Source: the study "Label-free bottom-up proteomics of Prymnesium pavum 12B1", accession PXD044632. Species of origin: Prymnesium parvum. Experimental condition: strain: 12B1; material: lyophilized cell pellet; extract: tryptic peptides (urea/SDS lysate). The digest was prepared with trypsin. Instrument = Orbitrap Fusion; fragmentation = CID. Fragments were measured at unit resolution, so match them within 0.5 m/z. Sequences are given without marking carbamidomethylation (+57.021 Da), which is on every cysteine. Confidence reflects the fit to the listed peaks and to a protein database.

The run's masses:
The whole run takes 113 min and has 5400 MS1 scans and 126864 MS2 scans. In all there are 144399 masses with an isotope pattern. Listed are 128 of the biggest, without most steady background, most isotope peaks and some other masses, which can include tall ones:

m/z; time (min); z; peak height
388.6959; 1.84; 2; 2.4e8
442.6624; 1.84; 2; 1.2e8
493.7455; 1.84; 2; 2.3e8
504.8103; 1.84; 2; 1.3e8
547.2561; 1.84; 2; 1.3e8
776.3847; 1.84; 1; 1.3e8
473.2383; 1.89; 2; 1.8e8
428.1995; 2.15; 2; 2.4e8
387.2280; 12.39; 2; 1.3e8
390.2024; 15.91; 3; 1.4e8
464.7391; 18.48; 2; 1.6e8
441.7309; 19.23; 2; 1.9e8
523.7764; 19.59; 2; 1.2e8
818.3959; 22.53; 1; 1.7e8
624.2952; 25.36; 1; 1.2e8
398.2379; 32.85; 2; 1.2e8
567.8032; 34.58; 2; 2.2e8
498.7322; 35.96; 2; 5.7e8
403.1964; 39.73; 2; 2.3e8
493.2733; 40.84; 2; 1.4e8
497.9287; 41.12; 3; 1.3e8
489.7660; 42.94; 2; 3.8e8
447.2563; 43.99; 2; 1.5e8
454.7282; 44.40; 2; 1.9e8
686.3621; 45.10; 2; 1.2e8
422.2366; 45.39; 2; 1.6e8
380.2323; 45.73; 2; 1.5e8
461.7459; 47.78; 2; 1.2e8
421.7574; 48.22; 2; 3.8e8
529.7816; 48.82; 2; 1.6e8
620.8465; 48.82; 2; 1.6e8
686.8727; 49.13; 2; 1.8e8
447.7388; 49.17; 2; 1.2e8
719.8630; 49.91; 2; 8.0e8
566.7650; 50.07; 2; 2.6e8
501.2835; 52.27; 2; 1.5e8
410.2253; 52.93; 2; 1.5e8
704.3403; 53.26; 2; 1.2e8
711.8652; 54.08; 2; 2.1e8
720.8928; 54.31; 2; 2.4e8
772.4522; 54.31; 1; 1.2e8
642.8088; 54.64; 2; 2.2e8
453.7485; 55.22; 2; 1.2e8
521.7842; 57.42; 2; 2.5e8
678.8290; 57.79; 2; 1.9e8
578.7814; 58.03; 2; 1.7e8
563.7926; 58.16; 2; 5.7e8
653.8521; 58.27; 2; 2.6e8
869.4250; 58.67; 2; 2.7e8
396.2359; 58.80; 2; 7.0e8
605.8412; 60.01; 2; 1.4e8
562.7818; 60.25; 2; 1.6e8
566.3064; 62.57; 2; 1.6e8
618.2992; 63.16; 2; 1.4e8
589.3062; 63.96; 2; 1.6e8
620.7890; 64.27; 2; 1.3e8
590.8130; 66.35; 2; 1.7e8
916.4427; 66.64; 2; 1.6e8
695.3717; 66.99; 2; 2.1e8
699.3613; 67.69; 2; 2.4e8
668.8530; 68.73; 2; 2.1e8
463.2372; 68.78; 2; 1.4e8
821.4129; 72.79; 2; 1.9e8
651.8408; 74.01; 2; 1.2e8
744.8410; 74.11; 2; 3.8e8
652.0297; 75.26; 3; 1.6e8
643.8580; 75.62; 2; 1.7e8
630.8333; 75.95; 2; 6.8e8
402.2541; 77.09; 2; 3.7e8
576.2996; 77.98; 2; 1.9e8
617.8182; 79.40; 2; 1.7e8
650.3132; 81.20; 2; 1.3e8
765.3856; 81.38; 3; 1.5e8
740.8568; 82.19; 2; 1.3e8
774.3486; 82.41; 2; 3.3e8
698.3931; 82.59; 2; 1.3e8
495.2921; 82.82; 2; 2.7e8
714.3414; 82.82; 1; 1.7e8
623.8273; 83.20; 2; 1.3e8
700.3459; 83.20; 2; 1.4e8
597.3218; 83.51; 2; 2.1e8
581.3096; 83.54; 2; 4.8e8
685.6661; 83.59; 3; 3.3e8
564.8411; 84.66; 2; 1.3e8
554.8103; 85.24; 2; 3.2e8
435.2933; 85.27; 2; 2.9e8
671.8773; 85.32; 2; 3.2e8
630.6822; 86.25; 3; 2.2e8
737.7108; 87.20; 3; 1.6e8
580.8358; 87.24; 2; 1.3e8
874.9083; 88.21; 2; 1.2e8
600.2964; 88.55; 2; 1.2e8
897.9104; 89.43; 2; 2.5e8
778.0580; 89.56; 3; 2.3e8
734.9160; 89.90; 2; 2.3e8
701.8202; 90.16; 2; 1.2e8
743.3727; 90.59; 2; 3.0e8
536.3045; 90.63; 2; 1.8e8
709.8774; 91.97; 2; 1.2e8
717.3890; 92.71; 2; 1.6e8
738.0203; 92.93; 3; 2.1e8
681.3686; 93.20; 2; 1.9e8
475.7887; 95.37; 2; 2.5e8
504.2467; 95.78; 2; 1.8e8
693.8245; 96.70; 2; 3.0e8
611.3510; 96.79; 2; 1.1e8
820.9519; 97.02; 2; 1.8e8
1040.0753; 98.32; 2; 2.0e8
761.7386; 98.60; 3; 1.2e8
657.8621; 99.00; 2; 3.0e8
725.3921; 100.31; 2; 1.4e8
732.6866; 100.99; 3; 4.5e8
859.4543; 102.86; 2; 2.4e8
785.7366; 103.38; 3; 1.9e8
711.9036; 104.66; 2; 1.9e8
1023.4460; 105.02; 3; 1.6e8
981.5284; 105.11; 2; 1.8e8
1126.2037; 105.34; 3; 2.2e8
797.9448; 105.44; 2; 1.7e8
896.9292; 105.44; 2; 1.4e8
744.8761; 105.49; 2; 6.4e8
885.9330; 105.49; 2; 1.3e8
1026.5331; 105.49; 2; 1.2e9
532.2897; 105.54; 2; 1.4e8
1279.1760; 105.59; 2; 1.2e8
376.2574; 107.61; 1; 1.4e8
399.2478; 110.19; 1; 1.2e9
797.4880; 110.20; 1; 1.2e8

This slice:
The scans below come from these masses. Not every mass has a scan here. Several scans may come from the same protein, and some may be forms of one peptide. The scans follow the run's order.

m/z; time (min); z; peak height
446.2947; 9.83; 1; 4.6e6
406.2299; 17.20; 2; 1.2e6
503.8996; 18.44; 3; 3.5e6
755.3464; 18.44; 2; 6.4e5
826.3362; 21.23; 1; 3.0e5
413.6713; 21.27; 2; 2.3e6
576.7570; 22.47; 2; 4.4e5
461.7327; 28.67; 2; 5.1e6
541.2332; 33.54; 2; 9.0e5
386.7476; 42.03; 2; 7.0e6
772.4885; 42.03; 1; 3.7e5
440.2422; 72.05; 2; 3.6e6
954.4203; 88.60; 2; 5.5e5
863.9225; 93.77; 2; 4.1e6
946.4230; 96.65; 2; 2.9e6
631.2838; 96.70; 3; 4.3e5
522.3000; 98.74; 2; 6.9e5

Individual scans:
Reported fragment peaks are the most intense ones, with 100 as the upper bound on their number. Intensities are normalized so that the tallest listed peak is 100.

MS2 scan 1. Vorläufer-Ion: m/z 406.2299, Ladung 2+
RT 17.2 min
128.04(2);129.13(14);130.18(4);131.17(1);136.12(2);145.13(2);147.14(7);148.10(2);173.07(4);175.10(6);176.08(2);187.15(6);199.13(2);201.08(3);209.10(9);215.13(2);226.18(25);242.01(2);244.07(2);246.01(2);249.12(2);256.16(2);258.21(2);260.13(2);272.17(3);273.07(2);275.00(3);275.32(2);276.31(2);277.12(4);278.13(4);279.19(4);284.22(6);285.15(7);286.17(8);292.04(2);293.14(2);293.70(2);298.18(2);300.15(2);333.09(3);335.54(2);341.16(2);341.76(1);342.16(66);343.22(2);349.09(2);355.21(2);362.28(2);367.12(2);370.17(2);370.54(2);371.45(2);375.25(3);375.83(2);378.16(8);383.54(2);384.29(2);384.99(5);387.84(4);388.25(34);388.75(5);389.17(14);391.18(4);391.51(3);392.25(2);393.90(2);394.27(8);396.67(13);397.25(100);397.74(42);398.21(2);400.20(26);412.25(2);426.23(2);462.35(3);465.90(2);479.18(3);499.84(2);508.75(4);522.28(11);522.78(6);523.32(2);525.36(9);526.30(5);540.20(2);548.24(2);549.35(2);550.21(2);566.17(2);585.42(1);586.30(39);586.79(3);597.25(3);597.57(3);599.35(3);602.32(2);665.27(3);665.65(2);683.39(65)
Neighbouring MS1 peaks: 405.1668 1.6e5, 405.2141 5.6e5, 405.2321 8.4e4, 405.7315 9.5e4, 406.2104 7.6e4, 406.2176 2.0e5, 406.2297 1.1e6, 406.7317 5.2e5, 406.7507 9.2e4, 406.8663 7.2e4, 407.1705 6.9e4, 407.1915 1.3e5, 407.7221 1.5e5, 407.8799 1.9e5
Best match: KPWGAPR
Match probability: 0.98
Peak annotations:
175.10	y1
272.17	y2
343.22	y3
400.20	y4
586.30	y5
683.39	y6
342.16	y6 2+
226.18	b2
412.25	b3
540.20	b5
209.10	b2-NH3
394.27	b3-H2O
522.28	b5-H2O
397.25	parent-H2O 2+

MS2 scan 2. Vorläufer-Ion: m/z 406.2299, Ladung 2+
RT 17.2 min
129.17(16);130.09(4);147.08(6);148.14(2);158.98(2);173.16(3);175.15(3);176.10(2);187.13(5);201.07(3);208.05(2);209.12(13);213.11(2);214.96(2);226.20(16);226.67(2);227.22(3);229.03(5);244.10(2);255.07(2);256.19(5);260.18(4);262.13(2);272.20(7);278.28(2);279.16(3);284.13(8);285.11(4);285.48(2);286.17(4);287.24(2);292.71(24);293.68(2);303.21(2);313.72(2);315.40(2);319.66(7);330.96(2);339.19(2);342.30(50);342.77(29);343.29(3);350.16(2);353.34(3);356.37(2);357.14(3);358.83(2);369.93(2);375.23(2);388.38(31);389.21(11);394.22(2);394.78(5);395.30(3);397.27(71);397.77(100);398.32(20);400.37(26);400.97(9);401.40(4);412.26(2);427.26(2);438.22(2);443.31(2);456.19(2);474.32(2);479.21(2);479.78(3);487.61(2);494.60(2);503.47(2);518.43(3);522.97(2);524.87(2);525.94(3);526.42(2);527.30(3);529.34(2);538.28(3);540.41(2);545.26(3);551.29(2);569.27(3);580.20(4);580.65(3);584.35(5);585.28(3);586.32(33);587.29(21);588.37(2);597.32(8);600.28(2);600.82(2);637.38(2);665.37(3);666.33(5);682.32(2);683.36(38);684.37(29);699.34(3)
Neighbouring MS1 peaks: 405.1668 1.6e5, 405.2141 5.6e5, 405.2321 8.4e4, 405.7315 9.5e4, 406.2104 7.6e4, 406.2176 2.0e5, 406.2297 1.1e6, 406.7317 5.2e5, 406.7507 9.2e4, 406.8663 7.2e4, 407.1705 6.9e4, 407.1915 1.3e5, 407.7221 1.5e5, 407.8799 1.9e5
Same precursor as scan 1 and at about the same time. Shared peaks include that scan's b2, y1, y2, y4, y5, y6 and y6 2+.
Best match: KPWGAPR
Match probability: 0.99
Peak annotations:
175.15	y1
272.20	y2
400.37	y4
586.32	y5
683.36	y6
342.30	y6 2+
226.20	b2
569.27	y5-NH3
666.33	y6-NH3
209.12	b2-NH3
395.30	b3-NH3
397.27	parent-H2O 2+

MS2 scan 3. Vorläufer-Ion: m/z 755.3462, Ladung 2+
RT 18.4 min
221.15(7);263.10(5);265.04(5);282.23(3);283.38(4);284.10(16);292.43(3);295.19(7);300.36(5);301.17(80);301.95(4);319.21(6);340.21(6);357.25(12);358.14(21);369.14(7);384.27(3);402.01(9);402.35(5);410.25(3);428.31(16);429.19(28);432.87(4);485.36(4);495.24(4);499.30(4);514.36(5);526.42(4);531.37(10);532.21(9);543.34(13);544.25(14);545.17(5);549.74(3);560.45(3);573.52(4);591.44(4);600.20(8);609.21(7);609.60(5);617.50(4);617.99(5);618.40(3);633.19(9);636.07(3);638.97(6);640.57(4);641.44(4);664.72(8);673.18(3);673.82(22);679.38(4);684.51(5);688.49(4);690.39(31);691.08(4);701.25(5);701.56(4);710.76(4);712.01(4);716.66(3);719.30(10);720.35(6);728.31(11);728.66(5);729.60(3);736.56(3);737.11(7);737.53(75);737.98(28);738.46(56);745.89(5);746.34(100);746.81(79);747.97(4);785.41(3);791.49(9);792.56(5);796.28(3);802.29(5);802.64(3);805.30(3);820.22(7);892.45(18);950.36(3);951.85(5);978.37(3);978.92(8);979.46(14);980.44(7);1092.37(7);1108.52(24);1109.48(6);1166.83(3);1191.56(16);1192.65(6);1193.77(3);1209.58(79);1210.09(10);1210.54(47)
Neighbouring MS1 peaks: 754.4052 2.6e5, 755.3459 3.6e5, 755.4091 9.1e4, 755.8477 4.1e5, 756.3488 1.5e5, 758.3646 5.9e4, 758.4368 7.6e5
Best match: YHTESTTGTNVGSR
Match probability: 0.99
Peak annotations:
319.21	y3
633.19	y6
690.39	y7
791.49	y8
892.45	y9
979.46	y10
1108.52	y11
1209.58	y12
673.82	y13 2+
301.17	b2
531.37	b4
719.30	b6
978.37	b9
1092.37	b10
1191.56	b11
284.10	b2-NH3
384.27	b3-H2O
600.20	b5-H2O
701.25	b6-H2O
802.29	b7-H2O
746.34	parent-H2O 2+
792.56	y8 13C
980.44	y10 13C
1109.48	y11 13C

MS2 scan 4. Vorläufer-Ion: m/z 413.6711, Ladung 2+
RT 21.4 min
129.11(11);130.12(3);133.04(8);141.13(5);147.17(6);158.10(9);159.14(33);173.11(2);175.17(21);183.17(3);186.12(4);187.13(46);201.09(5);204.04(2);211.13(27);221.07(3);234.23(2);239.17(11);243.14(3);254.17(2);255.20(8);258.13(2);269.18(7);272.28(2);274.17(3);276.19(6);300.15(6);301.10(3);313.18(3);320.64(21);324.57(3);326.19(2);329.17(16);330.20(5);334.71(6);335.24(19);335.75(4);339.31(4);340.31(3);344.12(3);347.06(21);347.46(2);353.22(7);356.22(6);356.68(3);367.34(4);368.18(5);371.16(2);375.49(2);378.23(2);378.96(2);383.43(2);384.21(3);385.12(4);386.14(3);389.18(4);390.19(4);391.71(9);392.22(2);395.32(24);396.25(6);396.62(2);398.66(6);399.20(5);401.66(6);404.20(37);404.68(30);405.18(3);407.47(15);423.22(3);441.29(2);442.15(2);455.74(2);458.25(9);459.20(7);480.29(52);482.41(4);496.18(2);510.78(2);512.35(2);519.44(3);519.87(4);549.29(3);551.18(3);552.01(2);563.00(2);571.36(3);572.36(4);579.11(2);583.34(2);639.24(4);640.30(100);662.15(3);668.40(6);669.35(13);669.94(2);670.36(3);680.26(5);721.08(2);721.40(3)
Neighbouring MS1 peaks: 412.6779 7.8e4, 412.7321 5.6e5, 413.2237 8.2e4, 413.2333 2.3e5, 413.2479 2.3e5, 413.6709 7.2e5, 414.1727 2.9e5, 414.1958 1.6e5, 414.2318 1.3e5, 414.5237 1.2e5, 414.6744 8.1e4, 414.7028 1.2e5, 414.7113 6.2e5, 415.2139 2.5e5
Best match: DACGFEK
Match probability: 0.99
Peak annotations:
147.17	y1
276.19	y2
423.22	y3
480.29	y4
640.30	y5
320.64	y5 2+
187.13	b2
347.06	b3
404.20	b4
551.18	b5
680.26	b6
129.11	y1-H2O
258.13	y2-H2O
329.17	b3-H2O
159.14	a2
404.68	parent-H2O 2+

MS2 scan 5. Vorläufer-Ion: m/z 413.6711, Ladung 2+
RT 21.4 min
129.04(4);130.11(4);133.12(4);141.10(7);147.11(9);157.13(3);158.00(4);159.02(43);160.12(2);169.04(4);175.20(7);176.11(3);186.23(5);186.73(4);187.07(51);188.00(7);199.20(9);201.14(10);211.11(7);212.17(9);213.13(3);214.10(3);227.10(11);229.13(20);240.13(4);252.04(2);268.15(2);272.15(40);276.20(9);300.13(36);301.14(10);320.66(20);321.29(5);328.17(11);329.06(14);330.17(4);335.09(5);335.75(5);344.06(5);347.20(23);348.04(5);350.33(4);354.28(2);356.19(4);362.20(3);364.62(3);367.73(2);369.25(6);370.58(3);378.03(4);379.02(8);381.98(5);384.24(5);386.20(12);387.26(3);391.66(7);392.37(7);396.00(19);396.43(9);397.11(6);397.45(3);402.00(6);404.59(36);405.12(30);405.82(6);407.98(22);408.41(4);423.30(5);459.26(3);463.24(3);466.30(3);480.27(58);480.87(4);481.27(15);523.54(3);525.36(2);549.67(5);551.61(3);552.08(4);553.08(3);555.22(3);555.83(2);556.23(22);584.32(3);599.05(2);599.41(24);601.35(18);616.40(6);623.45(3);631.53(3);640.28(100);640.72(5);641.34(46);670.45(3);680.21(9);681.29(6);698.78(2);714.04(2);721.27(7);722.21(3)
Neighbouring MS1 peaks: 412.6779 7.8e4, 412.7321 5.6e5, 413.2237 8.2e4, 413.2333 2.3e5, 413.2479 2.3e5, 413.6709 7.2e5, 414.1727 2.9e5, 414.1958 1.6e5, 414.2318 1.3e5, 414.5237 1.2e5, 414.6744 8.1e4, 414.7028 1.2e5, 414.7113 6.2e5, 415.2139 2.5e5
The same precursor as scan 4 and at about the same time. Recurring here: scan 4's b3, b6, y1, y2, y3, y4, y5 and y5 2+.
Best match: DACGFEK
Match probability: 0.99
Peak annotations:
147.11	y1
276.20	y2
423.30	y3
480.27	y4
640.28	y5
320.66	y5 2+
187.07	b2
347.20	b3
680.21	b6
130.11	y1-NH3
463.24	y4-NH3
169.04	b2-H2O
329.06	b3-H2O
386.20	b4-H2O
159.02	a2
404.59	parent-H2O 2+
387.26	b4-H2O 13C

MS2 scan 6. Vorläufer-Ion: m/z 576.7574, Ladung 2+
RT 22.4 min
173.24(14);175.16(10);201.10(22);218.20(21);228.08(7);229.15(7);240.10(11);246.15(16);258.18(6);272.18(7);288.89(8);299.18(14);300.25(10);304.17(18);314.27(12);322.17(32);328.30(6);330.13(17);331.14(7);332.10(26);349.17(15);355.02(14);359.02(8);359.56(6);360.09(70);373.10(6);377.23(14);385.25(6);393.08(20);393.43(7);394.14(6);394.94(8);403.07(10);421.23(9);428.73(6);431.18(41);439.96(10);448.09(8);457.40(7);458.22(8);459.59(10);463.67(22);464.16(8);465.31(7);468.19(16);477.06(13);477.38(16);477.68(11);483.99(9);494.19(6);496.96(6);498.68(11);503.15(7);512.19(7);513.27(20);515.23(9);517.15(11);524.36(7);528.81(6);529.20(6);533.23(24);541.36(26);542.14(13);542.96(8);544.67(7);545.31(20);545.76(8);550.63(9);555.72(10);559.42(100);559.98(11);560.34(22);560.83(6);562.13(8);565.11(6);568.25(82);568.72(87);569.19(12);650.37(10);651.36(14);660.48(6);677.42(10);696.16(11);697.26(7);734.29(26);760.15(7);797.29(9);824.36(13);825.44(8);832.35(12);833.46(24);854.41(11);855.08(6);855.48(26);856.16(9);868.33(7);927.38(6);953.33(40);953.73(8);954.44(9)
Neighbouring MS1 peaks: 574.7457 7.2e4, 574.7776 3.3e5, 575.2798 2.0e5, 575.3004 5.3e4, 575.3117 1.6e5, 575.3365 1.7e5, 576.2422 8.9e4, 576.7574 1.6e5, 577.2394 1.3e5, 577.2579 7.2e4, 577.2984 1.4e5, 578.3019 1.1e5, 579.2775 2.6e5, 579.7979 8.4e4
Best match: GGIAGM[Oxidation]GEAM[Oxidation]AR
Match probability: 0.90
Peak annotations:
175.16	y1
246.15	y2
393.08	y3
464.16	y4
650.37	y6
797.29	y7
854.41	y8
299.18	b4
503.15	b6
229.15	y2-NH3
328.30	a5
568.72	parent-NH3 2+

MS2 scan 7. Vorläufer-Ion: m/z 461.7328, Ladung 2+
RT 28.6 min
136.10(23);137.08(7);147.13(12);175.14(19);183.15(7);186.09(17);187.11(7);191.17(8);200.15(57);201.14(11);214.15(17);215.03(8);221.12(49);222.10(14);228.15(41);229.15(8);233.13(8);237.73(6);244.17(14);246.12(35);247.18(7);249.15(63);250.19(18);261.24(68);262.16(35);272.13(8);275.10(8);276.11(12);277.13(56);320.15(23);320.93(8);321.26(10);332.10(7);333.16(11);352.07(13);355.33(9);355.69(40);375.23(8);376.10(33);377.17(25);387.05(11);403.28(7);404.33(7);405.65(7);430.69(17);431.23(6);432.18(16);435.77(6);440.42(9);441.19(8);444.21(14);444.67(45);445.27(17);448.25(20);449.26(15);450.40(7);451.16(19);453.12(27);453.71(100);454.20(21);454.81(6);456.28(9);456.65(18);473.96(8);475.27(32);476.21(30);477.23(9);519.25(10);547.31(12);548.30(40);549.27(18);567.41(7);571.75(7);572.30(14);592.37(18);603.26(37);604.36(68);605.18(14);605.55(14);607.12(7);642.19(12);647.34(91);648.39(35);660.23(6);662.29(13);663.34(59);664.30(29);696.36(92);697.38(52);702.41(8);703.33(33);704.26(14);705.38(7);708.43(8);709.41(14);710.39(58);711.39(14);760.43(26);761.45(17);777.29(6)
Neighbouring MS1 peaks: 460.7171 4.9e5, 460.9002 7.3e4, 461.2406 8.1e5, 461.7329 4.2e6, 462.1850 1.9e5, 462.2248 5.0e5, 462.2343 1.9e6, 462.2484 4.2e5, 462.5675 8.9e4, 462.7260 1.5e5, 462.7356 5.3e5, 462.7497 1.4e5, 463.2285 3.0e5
Best match: YGVQVDNK
Match probability: 0.90
Peak annotations:
147.13	y1
261.24	y2
376.10	y3
475.27	y4
603.26	y5
702.41	y6
221.12	b2
320.15	b3
448.25	b4
547.31	b5
662.29	b6
244.17	y2-NH3
431.23	b4-NH3

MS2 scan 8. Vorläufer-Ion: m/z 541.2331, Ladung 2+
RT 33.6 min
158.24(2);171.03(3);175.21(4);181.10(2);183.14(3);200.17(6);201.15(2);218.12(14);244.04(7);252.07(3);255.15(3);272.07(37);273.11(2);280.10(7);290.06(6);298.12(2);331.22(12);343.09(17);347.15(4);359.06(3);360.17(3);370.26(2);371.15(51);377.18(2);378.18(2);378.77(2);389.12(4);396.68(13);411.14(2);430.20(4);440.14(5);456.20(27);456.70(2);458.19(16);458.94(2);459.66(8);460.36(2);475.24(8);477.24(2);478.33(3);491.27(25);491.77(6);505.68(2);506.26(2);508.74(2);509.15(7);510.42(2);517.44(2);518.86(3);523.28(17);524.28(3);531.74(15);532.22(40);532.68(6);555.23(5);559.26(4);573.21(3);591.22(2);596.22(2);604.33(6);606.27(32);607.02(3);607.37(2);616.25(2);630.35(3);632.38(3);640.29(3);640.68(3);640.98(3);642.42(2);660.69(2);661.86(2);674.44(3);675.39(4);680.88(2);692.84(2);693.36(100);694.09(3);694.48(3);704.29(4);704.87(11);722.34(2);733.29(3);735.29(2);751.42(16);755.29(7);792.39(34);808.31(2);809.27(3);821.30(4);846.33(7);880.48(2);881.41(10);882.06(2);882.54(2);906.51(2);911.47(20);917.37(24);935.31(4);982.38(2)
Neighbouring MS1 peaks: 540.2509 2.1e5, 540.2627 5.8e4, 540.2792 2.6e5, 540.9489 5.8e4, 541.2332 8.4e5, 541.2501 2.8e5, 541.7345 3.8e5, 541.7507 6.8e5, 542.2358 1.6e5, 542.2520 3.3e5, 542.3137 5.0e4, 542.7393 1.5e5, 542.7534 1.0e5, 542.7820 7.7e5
Best match: ECVSDCIAK
Match probability: 0.99
Peak annotations:
218.12	y2
331.22	y3
491.27	y4
606.27	y5
693.36	y6
792.39	y7
396.68	y7 2+
290.06	b2
389.12	b3
591.22	b5
751.42	b6
200.17	y2-H2O
675.39	y6-H2O
272.07	b2-H2O
371.15	b3-H2O
458.19	b4-H2O
573.21	b5-H2O
733.29	b6-H2O
846.33	b7-H2O
917.37	b8-H2O
532.22	parent-H2O 2+

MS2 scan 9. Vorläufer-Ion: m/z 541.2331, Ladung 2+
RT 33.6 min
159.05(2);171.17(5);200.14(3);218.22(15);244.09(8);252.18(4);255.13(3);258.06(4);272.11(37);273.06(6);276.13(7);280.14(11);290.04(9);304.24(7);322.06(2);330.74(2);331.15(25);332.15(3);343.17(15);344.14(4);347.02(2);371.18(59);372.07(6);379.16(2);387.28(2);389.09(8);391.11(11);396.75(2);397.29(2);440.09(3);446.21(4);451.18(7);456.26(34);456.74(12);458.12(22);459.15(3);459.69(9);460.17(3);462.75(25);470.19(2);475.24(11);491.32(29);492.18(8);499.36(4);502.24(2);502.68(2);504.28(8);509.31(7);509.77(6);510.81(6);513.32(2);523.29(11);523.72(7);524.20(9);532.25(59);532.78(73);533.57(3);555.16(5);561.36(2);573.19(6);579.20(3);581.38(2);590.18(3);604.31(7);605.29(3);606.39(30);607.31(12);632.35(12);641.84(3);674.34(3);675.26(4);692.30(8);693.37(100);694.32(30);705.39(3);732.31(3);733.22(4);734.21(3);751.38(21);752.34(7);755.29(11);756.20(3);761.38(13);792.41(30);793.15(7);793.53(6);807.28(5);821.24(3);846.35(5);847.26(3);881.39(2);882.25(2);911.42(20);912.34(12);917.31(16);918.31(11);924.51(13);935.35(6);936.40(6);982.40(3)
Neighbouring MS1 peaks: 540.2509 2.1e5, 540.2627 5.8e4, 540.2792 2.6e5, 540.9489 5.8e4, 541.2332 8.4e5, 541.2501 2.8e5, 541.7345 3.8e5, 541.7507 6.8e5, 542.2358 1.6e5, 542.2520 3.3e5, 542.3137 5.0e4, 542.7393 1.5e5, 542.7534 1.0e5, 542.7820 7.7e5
Same precursor as scan 8 and at about the same time. Shared peaks include scan 8's b3, b6, y2, y3, y4, y5, y6 and y7.
Best match: ECVSDCIAK
Match probability: 0.99
Peak annotations:
218.22	y2
331.15	y3
491.32	y4
606.39	y5
693.37	y6
792.41	y7
290.04	b2
389.09	b3
751.38	b6
200.14	y2-H2O
272.11	b2-H2O
371.18	b3-H2O
458.12	b4-H2O
573.19	b5-H2O
733.22	b6-H2O
846.35	b7-H2O
917.31	b8-H2O
532.25	parent-H2O 2+
372.07	b3-H2O 13C
459.15	b4-H2O 13C
492.18	y4 13C
607.31	y5 13C
694.32	y6 13C
734.21	b6-H2O 13C
752.34	b6 13C
847.26	b7-H2O 13C
918.31	b8-H2O 13C

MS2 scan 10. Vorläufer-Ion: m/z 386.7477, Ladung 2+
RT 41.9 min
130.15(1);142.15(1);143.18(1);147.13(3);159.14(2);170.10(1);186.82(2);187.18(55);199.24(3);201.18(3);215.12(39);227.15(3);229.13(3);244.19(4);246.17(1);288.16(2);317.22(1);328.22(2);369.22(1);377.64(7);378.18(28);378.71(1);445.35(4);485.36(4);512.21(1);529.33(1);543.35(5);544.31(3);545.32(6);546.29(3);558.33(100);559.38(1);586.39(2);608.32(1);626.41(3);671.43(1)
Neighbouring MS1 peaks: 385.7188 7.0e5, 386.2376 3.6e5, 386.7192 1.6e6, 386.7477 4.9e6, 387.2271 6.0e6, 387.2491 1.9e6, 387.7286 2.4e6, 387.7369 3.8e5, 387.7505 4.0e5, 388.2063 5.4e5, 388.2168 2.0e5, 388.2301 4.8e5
Best match: TILQAVK
Match probability: 0.99
Peak annotations:
147.13	y1
246.17	y2
317.22	y3
445.35	y4
558.33	y5
215.12	b2
328.22	b3
626.41	b6
229.13	y2-NH3
187.18	a2
559.38	y5 13C

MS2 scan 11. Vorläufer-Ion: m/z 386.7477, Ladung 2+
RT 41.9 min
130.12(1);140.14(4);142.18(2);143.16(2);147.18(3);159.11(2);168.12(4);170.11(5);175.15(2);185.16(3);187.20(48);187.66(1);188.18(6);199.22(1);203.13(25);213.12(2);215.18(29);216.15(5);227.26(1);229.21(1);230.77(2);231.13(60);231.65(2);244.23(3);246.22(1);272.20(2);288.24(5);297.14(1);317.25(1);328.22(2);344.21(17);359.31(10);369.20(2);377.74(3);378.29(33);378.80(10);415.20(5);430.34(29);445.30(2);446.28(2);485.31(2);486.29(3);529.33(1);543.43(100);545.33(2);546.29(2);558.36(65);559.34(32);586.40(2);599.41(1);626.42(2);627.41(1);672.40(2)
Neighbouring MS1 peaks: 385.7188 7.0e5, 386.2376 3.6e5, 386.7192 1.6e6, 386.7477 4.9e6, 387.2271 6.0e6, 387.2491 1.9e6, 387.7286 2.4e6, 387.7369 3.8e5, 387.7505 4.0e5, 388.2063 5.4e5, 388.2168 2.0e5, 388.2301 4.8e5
The same precursor as scan 10 and at about the same time. The peaks in common include scan 10's b2, y1, y4 and y5.
Best match: TILQAVK
Match probability: 0.95
Peak annotations:
147.18	y1
445.30	y4
558.36	y5
215.18	b2
187.20	a2
377.74	parent-H2O 2+
559.34	y5 13C

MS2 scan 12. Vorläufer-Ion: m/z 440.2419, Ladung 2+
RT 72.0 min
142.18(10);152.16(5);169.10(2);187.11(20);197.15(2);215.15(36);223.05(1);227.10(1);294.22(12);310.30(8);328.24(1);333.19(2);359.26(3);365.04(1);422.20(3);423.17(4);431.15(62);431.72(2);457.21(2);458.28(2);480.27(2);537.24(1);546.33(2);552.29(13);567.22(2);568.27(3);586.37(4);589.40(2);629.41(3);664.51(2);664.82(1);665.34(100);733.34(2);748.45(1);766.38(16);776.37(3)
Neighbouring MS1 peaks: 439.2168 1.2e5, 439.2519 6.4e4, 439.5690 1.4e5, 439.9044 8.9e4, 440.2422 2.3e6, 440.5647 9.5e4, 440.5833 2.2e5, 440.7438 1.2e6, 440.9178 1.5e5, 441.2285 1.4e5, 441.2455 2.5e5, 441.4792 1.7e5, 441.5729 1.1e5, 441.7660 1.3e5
Best match: LTLEEFK
Match probability: 0.99
Peak annotations:
294.22	y2
423.17	y3
552.29	y4
665.34	y5
333.19	y5 2+
766.38	y6
215.15	b2
328.24	b3
457.21	b4
586.37	b5
733.34	b6
197.15	b2-H2O
310.30	b3-H2O
568.27	b5-H2O
187.11	a2
431.15	parent-H2O 2+

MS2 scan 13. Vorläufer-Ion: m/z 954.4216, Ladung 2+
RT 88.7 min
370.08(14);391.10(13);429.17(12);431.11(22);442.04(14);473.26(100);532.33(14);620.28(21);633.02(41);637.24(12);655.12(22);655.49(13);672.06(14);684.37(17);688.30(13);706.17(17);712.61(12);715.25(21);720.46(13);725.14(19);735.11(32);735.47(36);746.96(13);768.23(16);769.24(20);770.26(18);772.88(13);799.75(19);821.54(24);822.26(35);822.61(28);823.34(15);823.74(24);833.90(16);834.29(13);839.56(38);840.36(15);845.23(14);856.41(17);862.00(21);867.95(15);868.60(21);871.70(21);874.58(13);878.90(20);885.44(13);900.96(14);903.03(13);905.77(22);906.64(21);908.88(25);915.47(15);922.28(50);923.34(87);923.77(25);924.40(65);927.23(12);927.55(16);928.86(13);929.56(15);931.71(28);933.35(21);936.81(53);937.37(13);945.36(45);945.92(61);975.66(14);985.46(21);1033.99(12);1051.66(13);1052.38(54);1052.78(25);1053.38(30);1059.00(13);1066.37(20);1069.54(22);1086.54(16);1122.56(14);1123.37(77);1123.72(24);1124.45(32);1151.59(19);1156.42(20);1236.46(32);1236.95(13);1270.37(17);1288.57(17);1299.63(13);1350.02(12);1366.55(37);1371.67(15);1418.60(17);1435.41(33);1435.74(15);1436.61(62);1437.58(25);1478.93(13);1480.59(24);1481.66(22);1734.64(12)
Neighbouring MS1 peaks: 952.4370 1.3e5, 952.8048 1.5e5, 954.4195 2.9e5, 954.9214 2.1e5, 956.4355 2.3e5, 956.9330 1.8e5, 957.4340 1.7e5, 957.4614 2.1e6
Best match: QLWDELAETSDM[Oxidation]PSNR
Match probability: 0.99
Peak annotations:
473.26	y4
620.28	y5
735.47	y6
822.26	y7
923.34	y8
1052.38	y9
1123.37	y10
1236.46	y11
1480.59	y13
833.90	y14 2+
672.06	b5
856.41	b7
985.46	b8
1086.54	b9
1288.57	b11
1435.41	b12
655.12	b5-NH3
768.23	b6-NH3
1069.54	b9-NH3
1156.42	b10-NH3
1418.60	b12-NH3
945.36	parent-H2O 2+
1481.66	y13 13C

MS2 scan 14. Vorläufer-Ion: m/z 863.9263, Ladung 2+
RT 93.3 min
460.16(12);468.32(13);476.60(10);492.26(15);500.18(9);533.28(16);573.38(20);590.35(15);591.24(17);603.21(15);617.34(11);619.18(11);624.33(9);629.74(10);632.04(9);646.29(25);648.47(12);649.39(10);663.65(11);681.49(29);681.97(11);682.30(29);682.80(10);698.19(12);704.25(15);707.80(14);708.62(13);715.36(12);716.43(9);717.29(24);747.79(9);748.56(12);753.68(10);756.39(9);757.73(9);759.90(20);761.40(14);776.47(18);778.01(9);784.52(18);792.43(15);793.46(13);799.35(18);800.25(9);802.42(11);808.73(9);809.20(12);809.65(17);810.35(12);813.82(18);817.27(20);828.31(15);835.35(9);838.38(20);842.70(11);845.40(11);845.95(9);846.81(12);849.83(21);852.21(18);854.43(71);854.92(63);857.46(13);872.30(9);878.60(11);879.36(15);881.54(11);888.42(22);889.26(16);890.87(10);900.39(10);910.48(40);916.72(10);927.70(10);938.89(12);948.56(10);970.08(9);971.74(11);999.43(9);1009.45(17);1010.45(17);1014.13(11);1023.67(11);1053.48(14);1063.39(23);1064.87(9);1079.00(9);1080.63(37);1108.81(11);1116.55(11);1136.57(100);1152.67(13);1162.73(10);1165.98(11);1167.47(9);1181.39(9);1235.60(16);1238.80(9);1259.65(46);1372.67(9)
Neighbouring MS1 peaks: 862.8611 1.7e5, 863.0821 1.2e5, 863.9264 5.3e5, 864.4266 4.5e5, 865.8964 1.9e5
Best match: AILDSM[Oxidation]GLTYADALEK
Match probability: 0.99
Peak annotations:
460.16	y4
646.29	y6
809.20	y7
910.48	y8
1023.67	y9
1080.63	y10
500.18	b5
704.25	b7
817.27	b8
1152.67	b11
799.35	b8-H2O
900.39	b9-H2O
854.43	parent-H2O 2+
800.25	b8-H2O 13C

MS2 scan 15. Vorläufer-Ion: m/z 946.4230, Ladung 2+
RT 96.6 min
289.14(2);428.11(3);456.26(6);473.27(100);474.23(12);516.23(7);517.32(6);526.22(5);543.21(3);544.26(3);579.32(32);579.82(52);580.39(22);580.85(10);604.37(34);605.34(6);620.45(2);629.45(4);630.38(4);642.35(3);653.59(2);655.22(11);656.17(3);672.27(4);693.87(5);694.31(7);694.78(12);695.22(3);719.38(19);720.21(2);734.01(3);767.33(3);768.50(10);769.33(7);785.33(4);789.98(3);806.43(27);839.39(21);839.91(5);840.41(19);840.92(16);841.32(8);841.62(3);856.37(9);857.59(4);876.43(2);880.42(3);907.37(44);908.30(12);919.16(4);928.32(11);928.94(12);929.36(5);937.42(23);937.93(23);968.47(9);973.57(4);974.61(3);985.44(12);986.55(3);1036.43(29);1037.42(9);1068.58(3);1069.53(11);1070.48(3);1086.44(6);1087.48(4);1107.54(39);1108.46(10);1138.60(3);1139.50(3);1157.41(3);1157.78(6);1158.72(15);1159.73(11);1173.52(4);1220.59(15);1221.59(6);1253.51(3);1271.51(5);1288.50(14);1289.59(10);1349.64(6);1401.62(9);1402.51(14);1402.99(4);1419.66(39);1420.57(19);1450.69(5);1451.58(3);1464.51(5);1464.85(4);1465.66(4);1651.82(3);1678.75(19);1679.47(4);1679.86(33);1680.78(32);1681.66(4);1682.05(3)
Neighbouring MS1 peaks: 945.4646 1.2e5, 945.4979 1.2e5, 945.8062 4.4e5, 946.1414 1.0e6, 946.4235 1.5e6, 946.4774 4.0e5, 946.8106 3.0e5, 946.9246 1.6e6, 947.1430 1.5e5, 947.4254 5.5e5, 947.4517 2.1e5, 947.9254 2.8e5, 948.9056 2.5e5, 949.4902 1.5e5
Against scan 13, the neutral mass is about 16.00 Da lighter. Shared peaks include that scan's b5, b7, b8, b9, b11 and y4. Moved by the same mass: scan 13's b12 to 1419.66, y5 to 604.37, y6 to 719.38, y7 to 806.43, y8 to 907.37.
Best match: QLWDELAETSDMPSNR
Match probability: 0.99
Peak annotations:
289.14	y2
473.27	y4
604.37	y5
719.38	y6
806.43	y7
907.37	y8
1036.43	y9
1107.54	y10
1220.59	y11
1349.64	y12
543.21	b4
672.27	b5
785.33	b6
856.37	b7
985.44	b8
1086.44	b9
1173.52	b10
1288.50	b11
1419.66	b12
456.26	y4-NH3
526.22	b4-NH3
655.22	b5-NH3
767.33	b6-H2O
768.50	b6-NH3
839.39	b7-NH3
968.47	b8-NH3
1068.58	b9-H2O
1069.53	b9-NH3
1271.51	b11-NH3
1401.62	b12-H2O
937.42	parent-H2O 2+
474.23	y4 13C
605.34	y5 13C
656.17	b5-NH3 13C
720.21	y6 13C
908.30	y8 13C
986.55	b8 13C
1037.42	y9 13C
1070.48	b9-NH3 13C
1087.48	b9 13C
1108.46	y10 13C
1221.59	y11 13C
1289.59	b11 13C
1420.57	b12 13C

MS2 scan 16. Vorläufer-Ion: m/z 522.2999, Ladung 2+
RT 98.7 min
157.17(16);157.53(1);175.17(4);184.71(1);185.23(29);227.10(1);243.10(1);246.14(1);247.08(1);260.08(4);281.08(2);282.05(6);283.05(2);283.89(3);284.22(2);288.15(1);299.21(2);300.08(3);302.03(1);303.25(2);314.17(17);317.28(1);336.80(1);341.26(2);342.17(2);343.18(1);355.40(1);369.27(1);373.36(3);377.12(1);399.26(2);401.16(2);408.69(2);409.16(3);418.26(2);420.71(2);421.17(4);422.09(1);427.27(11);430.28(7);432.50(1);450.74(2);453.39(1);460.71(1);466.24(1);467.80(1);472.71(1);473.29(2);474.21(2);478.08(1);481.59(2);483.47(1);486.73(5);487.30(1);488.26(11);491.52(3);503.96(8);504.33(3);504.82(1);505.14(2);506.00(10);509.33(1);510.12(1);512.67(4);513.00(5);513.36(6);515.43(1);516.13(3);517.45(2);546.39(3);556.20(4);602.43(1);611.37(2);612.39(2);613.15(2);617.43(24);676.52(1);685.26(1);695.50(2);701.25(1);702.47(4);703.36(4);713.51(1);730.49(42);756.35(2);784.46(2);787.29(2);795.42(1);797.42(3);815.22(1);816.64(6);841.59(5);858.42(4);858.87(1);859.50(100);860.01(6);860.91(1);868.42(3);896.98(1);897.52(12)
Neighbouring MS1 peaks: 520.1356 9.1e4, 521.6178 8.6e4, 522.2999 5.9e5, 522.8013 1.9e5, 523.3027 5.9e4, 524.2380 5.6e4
Best match: ALELEDLIK
Match probability: 0.99
Peak annotations:
260.08	y2
373.36	y3
488.26	y4
617.43	y5
730.49	y6
859.50	y7
430.28	y7 2+
185.23	b2
314.17	b3
427.27	b4
556.20	b5
784.46	b7
897.52	b8
841.59	y7-H2O
409.16	b4-H2O
157.17	a2

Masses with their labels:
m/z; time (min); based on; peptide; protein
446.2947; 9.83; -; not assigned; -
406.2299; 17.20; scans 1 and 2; KPWGAPR; cellulose 1,4-beta-cellobiosidase (non-reducing end) (A0AB34K770)
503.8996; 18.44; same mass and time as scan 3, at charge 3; YHTESTTGTNVGSR; cellulose 1,4-beta-cellobiosidase (non-reducing end) (A0AB34K770)
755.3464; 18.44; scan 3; YHTESTTGTNVGSR; cellulose 1,4-beta-cellobiosidase (non-reducing end) (A0AB34K770)
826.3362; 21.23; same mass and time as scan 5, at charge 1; DACGFEK; Uncharacterized protein (A0AB34JWF3)
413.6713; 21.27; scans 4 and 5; DACGFEK; Uncharacterized protein (A0AB34JWF3)
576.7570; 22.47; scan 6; GGIAGM[Oxidation]GEAM[Oxidation]AR; cellulose 1,4-beta-cellobiosidase (non-reducing end) (A0AB34K770)
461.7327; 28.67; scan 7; YGVQVDNK; cellulose 1,4-beta-cellobiosidase (non-reducing end) (A0AB34K770)
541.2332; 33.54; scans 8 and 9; ECVSDCIAK; cellulose 1,4-beta-cellobiosidase (non-reducing end) (A0AB34K770)
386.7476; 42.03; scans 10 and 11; TILQAVK; Uncharacterized protein (A0AB34JWF3)
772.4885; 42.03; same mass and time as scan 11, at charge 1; TILQAVK; Uncharacterized protein (A0AB34JWF3)
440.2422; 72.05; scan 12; LTLEEFK; Uncharacterized protein (A0AB34JWF3)
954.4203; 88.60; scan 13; QLWDELAETSDM[Oxidation]PSNR; Uncharacterized protein (A0AB34JWF3)
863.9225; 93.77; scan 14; AILDSM[Oxidation]GLTYADALEK; Uncharacterized protein (A0AB34JER7)
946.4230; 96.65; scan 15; QLWDELAETSDMPSNR; Uncharacterized protein (A0AB34JWF3)
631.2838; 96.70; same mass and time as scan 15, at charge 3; QLWDELAETSDMPSNR; Uncharacterized protein (A0AB34JWF3)
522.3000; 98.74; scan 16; ALELEDLIK; J domain-containing protein (A0AB34IV75)

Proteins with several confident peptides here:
- Scans 1, 2, 3, 6, 7, 8 and 9: 5 peptides of cellulose 1,4-beta-cellobiosidase (non-reducing end) (AB1Y20_001061, A0AB34K770). These scans cover residues 105-112, 123-136, 395-406, 437-443 and 514-522 of its 553 residues.
- Scans 4, 5, 10, 11, 12, 13 and 15: 4 peptides of Uncharacterized protein (AB1Y20_020104, A0AB34JWF3). These scans cover residues 33-39, 100-115, 166-172 and 186-192 of its 204 residues.